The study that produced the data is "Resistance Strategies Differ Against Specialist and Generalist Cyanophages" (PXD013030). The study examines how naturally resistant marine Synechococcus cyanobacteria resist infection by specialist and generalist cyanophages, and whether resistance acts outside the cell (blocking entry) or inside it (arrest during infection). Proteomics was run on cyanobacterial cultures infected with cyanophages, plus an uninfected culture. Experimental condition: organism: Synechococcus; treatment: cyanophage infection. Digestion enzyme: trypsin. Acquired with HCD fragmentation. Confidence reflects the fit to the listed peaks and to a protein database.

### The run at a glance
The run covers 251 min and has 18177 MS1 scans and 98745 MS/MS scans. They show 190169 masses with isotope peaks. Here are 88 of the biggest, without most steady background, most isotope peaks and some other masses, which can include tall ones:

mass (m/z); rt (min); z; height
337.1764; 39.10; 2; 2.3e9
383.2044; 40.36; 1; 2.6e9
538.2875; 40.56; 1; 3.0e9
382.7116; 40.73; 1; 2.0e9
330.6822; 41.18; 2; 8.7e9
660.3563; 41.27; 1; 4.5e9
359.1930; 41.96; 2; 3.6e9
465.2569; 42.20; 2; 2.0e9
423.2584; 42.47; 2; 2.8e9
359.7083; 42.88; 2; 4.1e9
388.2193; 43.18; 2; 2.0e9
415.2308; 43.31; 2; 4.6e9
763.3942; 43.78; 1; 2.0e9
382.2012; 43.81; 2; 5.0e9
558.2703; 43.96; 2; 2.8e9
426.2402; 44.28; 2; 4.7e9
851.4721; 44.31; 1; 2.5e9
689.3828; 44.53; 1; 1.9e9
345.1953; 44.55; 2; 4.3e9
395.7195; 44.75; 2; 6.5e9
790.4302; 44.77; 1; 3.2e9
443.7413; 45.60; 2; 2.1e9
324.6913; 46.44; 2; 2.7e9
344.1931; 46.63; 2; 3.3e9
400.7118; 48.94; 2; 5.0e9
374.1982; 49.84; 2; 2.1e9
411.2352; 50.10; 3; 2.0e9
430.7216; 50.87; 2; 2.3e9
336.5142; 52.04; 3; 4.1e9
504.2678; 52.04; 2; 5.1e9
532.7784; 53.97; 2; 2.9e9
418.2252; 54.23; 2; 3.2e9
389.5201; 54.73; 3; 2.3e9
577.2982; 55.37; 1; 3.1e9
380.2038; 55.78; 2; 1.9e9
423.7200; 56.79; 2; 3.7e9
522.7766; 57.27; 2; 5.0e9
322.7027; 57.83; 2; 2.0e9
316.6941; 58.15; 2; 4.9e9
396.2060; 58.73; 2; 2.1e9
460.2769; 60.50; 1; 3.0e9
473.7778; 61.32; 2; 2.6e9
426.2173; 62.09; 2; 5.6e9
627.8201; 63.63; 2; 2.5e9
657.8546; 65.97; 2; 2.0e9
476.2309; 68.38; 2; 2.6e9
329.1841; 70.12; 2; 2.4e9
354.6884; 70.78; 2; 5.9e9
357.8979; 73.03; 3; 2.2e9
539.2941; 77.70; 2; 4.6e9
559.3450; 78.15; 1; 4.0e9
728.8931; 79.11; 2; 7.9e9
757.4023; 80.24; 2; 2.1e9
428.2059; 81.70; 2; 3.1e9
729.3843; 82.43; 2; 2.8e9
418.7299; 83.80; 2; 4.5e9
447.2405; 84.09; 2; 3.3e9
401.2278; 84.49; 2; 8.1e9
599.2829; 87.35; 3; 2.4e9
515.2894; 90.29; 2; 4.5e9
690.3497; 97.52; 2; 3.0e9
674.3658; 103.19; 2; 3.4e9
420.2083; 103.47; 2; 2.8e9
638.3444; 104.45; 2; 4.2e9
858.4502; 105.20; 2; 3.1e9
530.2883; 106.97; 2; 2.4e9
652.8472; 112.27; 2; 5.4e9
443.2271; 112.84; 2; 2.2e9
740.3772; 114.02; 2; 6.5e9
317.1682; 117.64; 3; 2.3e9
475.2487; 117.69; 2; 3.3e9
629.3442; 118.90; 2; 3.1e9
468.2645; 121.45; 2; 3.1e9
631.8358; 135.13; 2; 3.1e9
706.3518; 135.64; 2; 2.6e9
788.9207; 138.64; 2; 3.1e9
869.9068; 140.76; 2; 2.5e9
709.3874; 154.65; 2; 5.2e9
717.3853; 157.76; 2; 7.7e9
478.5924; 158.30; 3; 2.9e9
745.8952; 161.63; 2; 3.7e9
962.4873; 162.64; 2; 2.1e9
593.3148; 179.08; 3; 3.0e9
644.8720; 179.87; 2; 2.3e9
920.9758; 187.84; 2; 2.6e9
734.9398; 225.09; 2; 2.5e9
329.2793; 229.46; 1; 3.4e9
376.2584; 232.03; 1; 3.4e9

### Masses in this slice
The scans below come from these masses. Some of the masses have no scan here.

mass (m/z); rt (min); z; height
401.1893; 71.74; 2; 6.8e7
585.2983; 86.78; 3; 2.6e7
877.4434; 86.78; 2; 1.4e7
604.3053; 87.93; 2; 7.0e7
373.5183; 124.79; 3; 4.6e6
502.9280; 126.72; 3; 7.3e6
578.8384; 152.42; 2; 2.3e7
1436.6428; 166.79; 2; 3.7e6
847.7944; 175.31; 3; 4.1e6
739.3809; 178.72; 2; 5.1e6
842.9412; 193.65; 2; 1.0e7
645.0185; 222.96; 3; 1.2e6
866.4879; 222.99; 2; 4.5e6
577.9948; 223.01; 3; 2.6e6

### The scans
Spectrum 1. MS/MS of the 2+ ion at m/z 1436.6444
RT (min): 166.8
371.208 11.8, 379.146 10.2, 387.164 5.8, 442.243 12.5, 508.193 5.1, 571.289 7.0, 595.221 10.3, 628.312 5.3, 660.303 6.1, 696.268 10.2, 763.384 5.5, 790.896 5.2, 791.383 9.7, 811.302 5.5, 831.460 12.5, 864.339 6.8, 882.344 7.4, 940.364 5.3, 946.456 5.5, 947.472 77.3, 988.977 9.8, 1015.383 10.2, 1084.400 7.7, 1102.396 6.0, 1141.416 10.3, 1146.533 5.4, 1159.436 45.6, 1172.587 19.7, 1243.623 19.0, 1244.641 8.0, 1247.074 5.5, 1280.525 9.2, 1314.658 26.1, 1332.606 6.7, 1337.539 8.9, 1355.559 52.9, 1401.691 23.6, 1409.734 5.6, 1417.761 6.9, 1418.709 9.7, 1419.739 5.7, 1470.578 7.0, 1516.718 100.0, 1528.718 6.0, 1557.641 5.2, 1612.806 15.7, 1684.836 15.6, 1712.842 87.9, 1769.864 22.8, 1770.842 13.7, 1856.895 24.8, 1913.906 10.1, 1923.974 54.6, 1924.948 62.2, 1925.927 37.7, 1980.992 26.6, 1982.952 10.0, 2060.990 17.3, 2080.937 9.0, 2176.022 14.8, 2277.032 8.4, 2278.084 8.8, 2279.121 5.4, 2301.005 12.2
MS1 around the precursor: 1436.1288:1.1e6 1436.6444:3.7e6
Marked peaks: y4 = 379.146, y5 = 508.193, y6 = 595.221, y7 = 696.268, y8 = 811.302, y10 = 1015.383, y12 = 1159.436, y14 = 1355.559, y15 = 1470.578, y16 = 1557.641, y22 = 2080.937, y24 = 2301.005, b3 = 371.208, b4 = 442.243, b5 = 571.289, b6 = 628.312, b7 = 791.383, b8 = 947.472, b11 = 1172.587, b12 = 1243.623, b13 = 1314.658, b14 = 1401.691, b15 = 1516.718, b17 = 1712.842, b18 = 1769.864, b19 = 1856.895, b20 = 1913.906, b21 = 2060.990, b22 = 2176.022, b23 = 2277.032, b25²⁺ = 1247.074, y9-H2O = 940.364, y11-H2O = 1084.400, y12-H2O = 1141.416, y14-H2O = 1337.539, b27-NH3²⁺ = 1332.606, a17 = 1684.836, int. WAE = 387.164
Putative peptide: ALWAEGYRPGAAASDPVGSGFDTSETSDG picked at isotope +1
Confidence: confident, 99%

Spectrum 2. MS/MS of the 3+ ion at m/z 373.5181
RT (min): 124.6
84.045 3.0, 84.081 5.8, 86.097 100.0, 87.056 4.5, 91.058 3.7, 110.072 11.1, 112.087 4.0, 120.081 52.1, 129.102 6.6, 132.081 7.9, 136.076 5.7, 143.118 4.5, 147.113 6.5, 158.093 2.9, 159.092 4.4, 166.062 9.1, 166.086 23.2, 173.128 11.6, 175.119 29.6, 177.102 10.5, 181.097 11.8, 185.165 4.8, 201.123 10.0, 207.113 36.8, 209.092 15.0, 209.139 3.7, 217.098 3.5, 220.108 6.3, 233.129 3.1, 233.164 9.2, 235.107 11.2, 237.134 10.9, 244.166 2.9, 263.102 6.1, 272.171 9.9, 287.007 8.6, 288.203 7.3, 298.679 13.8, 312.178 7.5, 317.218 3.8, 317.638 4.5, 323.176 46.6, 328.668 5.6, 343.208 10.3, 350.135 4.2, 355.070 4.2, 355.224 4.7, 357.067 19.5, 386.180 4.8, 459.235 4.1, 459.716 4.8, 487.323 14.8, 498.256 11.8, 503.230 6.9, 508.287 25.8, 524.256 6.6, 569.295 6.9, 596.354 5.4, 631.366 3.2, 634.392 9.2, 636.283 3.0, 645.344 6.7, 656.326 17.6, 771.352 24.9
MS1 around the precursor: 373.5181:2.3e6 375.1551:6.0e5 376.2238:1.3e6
Marked peaks: y1 = 175.119, y2 = 312.178, y3 = 498.256, y4 = 569.295, y5 = 656.326, y5²⁺ = 328.668, y6 = 771.352, y6²⁺ = 386.180, y7²⁺ = 459.716, y8²⁺ = 503.230, b2 = 201.123, y1-NH3 = 158.093, a2 = 173.128, int. SF-CO = 207.113, int. SF-H2O = 217.098, int. SF = 235.107, int. FD = 263.102, int. SFD = 350.135, imm L/I = 86.097, imm H = 110.072, imm R-NH3 = 112.087, imm F = 120.081, imm W = 159.092
Putative peptide: LSFDSAWHR
Confidence: confident, 99%

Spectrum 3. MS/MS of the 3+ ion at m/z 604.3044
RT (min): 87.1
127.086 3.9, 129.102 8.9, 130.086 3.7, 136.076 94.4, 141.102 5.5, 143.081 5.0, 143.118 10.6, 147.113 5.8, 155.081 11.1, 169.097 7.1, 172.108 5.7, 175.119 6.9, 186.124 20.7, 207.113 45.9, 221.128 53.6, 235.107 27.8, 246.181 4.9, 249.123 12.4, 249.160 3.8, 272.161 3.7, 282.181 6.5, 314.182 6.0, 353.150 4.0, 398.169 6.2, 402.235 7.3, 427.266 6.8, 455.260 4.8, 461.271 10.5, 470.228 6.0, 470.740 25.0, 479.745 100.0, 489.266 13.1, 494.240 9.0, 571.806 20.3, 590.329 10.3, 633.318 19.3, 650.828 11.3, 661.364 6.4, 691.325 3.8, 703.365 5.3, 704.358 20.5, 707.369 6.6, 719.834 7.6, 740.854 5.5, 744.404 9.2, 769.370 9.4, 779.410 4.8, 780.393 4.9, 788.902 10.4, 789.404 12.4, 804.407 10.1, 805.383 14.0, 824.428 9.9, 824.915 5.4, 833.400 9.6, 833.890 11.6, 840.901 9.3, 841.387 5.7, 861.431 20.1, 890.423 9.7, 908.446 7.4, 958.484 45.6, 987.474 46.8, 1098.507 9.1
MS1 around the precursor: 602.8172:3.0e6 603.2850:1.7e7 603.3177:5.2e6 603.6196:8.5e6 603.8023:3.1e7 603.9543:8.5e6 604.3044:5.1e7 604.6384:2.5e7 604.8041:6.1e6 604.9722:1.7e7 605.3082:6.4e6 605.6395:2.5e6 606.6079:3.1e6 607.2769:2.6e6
Marked peaks: y1 = 147.113, y2 = 246.181, y4 = 461.271, y6 = 633.318, y7 = 704.358, y8 = 833.400, y9 = 890.423, y10 = 987.474, y10²⁺ = 494.240, y12²⁺ = 650.828, y13²⁺ = 707.369, y14²⁺ = 788.902, b2 = 235.107, b3 = 398.169, b6 = 824.428, y1-H2O = 129.102, y1-NH3 = 130.086, y11-NH3 = 1098.507, y14-NH3²⁺ = 780.393, a2 = 207.113, int. LK(+57.02)Q = 427.266, int. YLK(+57.02)Q = 590.329, imm Y = 136.076, y14²⁺ 13C = 789.404
Putative peptide: YAYLK(+57.02)QPGEAGDSQVK
Confidence: leaning, 75%

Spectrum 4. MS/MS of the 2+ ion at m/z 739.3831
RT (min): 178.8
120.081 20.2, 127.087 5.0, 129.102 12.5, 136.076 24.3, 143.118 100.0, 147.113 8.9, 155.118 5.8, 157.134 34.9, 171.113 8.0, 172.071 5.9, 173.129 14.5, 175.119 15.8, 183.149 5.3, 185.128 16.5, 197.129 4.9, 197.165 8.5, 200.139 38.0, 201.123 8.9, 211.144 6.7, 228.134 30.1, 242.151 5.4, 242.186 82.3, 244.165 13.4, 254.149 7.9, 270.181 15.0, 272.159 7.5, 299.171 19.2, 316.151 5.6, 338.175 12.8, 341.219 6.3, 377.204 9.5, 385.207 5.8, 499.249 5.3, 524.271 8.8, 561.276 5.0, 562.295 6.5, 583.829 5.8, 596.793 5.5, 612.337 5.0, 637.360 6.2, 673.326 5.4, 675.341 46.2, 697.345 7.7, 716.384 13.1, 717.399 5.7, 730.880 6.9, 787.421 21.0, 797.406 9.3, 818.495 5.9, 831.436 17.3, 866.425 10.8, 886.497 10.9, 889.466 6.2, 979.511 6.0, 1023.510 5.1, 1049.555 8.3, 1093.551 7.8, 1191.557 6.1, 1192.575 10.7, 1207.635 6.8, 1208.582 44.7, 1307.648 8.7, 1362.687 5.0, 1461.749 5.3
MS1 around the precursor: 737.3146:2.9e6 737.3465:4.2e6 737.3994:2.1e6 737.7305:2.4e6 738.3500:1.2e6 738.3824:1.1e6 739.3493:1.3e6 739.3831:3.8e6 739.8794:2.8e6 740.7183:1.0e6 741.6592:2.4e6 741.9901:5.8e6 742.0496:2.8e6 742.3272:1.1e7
Marked peaks: y1 = 147.113, y3 = 377.204, y4 = 524.271, y5 = 637.360, y7 = 866.425, y8 = 979.511, y9 = 1093.551, y10 = 1208.582, y11 = 1307.648, b1 = 171.113, b2 = 270.181, b3 = 385.207, b4 = 499.249, b5 = 612.337, y1-H2O = 129.102, y10-NH3 = 1191.557, a1 = 143.118, a2 = 242.186, int. NL-CO = 200.139, int. NL = 228.134, imm F = 120.081
Putative peptide: (+57.02)-LVDNLNDLFTEK
Confidence: leaning, 80%

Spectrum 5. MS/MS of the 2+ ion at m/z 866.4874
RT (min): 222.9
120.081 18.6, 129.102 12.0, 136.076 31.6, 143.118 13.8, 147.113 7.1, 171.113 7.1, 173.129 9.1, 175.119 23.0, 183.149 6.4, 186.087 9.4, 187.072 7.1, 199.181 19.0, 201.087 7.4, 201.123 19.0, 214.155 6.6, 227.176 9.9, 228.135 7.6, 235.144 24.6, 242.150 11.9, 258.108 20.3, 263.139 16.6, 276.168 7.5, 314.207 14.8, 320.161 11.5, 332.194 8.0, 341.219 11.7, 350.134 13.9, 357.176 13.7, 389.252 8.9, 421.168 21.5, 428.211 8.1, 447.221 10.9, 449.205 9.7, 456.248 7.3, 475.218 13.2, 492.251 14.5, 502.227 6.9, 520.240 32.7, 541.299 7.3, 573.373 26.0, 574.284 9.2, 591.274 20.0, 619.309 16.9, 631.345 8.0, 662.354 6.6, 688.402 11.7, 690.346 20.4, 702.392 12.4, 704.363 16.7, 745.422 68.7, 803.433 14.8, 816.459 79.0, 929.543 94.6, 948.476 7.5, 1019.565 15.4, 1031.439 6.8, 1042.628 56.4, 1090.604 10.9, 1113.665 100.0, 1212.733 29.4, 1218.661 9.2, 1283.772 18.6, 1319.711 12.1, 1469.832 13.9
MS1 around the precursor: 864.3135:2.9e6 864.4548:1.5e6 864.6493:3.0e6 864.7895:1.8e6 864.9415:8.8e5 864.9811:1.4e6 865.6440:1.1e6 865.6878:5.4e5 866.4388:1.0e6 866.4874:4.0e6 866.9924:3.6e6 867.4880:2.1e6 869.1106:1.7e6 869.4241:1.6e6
Marked peaks: y1 = 175.119, y2 = 276.168, y3 = 389.252, y5 = 573.373, y6 = 688.402, y7 = 745.422, y8 = 816.459, y9 = 929.543, y10 = 1042.628, y11 = 1113.665, y12 = 1212.733, y13 = 1283.772, y15 = 1469.832, b2 = 263.139, b3 = 320.161, b4 = 449.205, b5 = 520.240, b6 = 619.309, b7 = 690.346, b8 = 803.433, b5-H2O = 502.227, a2 = 235.144, a7 = 662.354, int. AV-CO = 143.118, int. AV = 171.113, int. GE = 187.072, int. IL-CO = 199.181, int. EA = 201.087, int. IL = 227.176, int. AVA = 242.150, int. GEA = 258.108, int. YGE = 350.134, int. GEAV = 357.176, imm Y = 136.076
Putative peptide: VYGEAVAILAGDALLTR
Confidence: confident, 99%

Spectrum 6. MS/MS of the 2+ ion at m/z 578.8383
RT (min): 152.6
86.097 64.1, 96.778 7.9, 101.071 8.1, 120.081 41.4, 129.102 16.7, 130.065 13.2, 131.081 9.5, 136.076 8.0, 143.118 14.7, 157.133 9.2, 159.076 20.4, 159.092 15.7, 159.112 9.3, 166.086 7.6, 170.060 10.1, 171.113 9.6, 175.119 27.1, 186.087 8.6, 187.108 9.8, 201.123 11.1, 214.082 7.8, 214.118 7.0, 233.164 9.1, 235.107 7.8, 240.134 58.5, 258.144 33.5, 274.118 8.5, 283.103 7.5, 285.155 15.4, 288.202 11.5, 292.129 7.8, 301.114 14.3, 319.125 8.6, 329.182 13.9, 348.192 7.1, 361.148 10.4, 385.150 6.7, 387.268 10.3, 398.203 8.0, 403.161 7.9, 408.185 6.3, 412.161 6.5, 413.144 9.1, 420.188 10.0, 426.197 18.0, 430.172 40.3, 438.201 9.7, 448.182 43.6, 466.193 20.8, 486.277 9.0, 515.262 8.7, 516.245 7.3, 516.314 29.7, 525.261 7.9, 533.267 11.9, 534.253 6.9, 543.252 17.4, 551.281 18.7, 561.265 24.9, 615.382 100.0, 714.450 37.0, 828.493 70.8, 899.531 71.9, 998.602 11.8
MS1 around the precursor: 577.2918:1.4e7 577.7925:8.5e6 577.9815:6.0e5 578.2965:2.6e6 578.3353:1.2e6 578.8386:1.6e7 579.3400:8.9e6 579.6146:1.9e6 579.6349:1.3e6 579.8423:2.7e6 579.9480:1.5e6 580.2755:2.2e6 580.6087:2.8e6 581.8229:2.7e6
Marked peaks: y1 = 175.119, y2 = 288.202, y3 = 387.268, y4 = 516.314, y5 = 615.382, y6 = 714.450, y7 = 828.493, y8 = 899.531, y9 = 998.602, b2 = 159.076, b3 = 258.144, b4 = 329.182, b3-H2O = 240.134, b5-NH3 = 426.197, b6-NH3 = 525.261, a2 = 131.081, int. VA-CO = 143.118, int. SV-CO = 159.112, int. VA = 171.113, int. AN = 186.087, int. SV = 187.108, int. NV = 214.118, int. VAN = 285.155, imm L/I = 86.097
Putative peptide: ASVANVVEVLR
Confidence: confident, 99%

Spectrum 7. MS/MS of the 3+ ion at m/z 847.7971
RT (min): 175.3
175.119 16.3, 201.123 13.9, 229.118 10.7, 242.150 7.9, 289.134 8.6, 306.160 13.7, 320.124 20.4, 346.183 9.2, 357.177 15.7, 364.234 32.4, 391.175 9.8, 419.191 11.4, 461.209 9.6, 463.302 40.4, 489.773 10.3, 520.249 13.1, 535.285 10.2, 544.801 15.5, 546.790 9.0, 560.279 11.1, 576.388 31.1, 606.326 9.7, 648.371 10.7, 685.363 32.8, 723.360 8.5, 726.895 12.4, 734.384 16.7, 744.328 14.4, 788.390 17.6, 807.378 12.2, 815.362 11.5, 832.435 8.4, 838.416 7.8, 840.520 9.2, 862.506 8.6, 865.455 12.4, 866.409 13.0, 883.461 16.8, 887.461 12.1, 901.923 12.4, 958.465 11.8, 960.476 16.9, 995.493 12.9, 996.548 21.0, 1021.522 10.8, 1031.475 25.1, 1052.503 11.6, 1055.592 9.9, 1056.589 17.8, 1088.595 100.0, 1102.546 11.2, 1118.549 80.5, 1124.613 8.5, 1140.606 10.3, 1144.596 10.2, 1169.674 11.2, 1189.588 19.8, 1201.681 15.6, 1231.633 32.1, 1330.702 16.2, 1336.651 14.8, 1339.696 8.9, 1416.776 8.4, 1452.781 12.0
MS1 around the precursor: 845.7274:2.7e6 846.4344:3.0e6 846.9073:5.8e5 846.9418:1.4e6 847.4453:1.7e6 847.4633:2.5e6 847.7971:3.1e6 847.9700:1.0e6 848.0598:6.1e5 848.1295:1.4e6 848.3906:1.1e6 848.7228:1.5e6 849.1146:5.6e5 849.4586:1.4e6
Marked peaks: y1 = 175.119, y5 = 535.285, y6 = 648.371, y8 = 862.506, y10 = 1088.595, y10²⁺ = 544.801, y11 = 1201.681, y13 = 1416.776, b7 = 685.363, b9 = 883.461, b10 = 996.548, b11 = 1124.613, b12²⁺ = 606.326, b13 = 1339.696, b14 = 1452.781, b14²⁺ = 726.895, b9-H2O = 865.455, b10-H2O²⁺ = 489.773
Putative peptide: RASIAADPTLQSQLPETLLTSTAR picked at isotope +1
Confidence: confident, 99%

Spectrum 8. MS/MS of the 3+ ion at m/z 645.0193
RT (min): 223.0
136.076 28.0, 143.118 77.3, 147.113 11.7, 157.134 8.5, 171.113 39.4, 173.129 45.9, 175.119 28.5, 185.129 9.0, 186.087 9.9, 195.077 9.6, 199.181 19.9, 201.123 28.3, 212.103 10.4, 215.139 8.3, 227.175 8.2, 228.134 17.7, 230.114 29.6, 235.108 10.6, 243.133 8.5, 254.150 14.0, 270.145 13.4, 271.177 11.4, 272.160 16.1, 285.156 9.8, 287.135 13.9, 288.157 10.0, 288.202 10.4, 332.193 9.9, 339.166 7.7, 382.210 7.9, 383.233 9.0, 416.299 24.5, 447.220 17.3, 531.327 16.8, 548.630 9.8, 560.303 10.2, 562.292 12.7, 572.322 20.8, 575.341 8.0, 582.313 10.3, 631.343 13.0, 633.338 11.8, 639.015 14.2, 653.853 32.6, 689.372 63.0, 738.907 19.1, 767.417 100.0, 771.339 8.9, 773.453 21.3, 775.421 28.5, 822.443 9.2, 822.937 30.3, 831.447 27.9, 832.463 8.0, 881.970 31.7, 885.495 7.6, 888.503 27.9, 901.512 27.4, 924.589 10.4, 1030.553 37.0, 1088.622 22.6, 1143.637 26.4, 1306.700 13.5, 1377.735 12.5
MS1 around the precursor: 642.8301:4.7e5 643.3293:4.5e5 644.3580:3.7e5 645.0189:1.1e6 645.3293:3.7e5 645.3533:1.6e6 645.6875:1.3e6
Marked peaks: y1 = 175.119, y2 = 288.202, y3 = 416.299, y4 = 531.327, y6 = 773.453, y7 = 901.512, y8 = 1030.553, y9 = 1143.637, y9²⁺ = 572.322, y10 = 1306.700, y10²⁺ = 653.853, y11 = 1377.735, y11²⁺ = 689.372, y12²⁺ = 738.907, y13²⁺ = 767.417, y14²⁺ = 831.447, y15²⁺ = 881.970, b2 = 171.113, b3 = 272.160, y2-NH3 = 271.177, y14-H2O²⁺ = 822.443, y14-NH3²⁺ = 822.937, b3-H2O = 254.150, b4-H2O = 382.210, a2 = 143.118, prec-H2O³⁺ = 639.015, int. QG = 186.087, int. TQ-H2O = 212.103, int. LT = 215.139, int. GVA = 228.134, int. TQ = 230.114, int. AY = 235.108, int. LE = 243.133, int. QGV = 285.156, int. TQG = 287.135, imm Y = 136.076
Putative peptide: GLTQGVAYLEQEIDKLR
Confidence: confident, 99%

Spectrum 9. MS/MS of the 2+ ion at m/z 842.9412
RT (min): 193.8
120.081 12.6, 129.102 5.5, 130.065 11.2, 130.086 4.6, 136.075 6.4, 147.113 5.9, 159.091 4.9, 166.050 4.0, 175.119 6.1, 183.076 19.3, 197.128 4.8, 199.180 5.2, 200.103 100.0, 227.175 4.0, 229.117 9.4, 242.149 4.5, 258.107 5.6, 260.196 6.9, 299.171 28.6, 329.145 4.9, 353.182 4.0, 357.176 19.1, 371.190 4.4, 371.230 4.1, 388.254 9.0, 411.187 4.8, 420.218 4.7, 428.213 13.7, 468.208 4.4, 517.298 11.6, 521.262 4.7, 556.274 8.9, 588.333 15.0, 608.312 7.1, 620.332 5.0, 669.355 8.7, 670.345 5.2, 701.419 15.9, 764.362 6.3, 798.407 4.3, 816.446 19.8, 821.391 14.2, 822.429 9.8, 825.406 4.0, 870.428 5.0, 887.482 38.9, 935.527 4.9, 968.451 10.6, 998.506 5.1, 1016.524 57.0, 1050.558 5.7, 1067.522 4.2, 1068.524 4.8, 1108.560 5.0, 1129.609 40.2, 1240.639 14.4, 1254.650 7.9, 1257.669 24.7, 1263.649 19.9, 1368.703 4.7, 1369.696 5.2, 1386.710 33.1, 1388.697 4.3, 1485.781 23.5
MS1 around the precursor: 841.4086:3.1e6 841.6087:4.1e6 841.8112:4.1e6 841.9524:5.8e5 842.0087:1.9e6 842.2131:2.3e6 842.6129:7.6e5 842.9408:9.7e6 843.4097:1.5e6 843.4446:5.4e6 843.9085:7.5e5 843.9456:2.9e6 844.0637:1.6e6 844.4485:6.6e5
Marked peaks: y1 = 147.113, y2 = 260.196, y3 = 388.254, y4 = 517.298, y5 = 588.333, y6 = 701.419, y7 = 816.446, y8 = 887.482, y9 = 1016.524, y10 = 1129.609, y11 = 1257.669, y12 = 1386.710, y13 = 1485.781, b2 = 200.103, b3 = 299.171, b4 = 428.213, b5 = 556.274, b6 = 669.355, y1-H2O = 129.102, y1-NH3 = 130.086, y3-NH3 = 371.230, y9-H2O = 998.506, y11-NH3 = 1240.639, y11-H2O²⁺ = 620.332, y12-H2O = 1368.703, b2-NH3 = 183.076, b4-NH3 = 411.187, int. VE = 229.117, int. QL = 242.149, int. EQ = 258.107, int. AEQ = 329.145, int. EQL-H2O = 353.182, int. QVE = 357.176, int. EQL = 371.190, y12-H2O 13C = 1369.696
Putative peptide: AQVEQLEADLAEQLK
Confidence: confident, 99%

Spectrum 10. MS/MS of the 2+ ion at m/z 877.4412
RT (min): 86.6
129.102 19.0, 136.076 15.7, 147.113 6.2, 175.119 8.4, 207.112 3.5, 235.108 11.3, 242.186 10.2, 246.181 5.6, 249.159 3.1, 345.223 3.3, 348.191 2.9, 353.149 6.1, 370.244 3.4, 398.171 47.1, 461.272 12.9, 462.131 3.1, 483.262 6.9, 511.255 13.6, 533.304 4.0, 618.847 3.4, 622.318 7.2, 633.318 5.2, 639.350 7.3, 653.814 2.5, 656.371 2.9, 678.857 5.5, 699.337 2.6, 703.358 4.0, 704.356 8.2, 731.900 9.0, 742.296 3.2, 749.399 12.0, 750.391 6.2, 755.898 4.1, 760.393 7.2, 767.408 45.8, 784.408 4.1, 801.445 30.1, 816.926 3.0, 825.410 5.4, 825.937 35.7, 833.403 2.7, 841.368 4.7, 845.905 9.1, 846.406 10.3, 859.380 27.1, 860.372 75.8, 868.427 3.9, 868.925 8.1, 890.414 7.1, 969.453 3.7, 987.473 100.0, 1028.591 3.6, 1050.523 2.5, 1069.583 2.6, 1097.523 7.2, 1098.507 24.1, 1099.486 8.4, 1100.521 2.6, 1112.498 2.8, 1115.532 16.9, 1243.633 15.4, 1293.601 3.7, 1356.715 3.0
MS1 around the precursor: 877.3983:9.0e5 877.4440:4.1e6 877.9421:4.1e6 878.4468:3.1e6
Marked peaks: y1 = 147.113, y2 = 246.181, y4 = 461.272, y6 = 633.318, y7 = 704.356, y8 = 833.403, y9 = 890.414, y10 = 987.473, y11 = 1115.532, y12 = 1243.633, y12²⁺ = 622.318, y13 = 1356.715, y13²⁺ = 678.857, y14²⁺ = 760.393, b2 = 235.108, b3 = 398.171, b4 = 511.255, b5 = 639.350, b6 = 767.408, b9 = 1050.523, b12 = 1293.601, y1-H2O = 129.102, y11-H2O = 1097.523, y11-NH3 = 1098.507, b6-H2O = 749.399, a2 = 207.112, a4 = 483.262, prec-NH3²⁺ = 868.925, int. LK = 242.186, int. AYL = 348.191, int. LKQ = 370.244, int. YLKQ = 533.304, imm Y = 136.076
Putative peptide: YAYLKQPGEAGDSQVK
Confidence: confident, 99%

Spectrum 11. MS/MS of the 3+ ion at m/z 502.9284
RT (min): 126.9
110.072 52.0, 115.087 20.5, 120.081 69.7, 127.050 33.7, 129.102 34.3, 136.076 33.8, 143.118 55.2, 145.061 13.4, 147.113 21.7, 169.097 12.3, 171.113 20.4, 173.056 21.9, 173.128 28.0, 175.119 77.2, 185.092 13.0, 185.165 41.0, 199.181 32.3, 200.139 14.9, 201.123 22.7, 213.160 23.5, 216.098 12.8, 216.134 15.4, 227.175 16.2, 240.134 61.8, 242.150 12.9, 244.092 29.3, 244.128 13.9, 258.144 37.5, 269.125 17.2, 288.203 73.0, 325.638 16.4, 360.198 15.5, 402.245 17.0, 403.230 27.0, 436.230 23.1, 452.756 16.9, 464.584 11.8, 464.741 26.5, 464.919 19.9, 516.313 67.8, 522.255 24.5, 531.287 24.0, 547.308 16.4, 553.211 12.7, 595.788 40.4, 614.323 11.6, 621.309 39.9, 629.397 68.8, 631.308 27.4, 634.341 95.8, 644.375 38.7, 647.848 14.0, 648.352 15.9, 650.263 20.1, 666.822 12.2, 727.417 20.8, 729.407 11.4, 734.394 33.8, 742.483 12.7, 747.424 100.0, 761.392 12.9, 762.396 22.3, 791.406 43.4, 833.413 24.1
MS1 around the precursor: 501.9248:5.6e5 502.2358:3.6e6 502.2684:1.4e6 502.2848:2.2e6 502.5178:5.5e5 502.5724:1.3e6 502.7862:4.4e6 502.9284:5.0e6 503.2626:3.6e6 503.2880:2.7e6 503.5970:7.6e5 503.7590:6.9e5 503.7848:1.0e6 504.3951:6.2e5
Marked peaks: y1 = 175.119, y3 = 403.230, y4 = 516.313, y5 = 629.397, y6 = 742.483, y10²⁺ = 647.848, y11³⁺ = 464.584, a2 = 185.092, imm H = 110.072, imm Y = 136.076, y11³⁺ 13C = 464.919, y10²⁺ 13C = 648.352
Putative peptide: DPHYDHLLLVER
Confidence: confident, 98%

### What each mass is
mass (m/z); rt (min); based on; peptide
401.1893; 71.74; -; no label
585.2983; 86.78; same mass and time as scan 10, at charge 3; YAYLKQPGEAGDSQVK
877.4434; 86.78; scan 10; YAYLKQPGEAGDSQVK
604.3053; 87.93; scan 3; YAYLK(+57.02)QPGEAGDSQVK (uncertain)
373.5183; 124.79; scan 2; LSFDSAWHR
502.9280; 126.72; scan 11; DPHYDHLLLVER
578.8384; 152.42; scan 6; ASVANVVEVLR
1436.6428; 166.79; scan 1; ALWAEGYRPGAAASDPVGSGFDTSETSDG picked at isotope +1
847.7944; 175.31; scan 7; RASIAADPTLQSQLPETLLTSTAR picked at isotope +1
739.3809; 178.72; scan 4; (+57.02)-LVDNLNDLFTEK (uncertain)
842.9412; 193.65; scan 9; AQVEQLEADLAEQLK
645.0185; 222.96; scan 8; GLTQGVAYLEQEIDKLR
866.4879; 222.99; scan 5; VYGEAVAILAGDALLTR
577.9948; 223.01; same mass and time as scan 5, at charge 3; VYGEAVAILAGDALLTR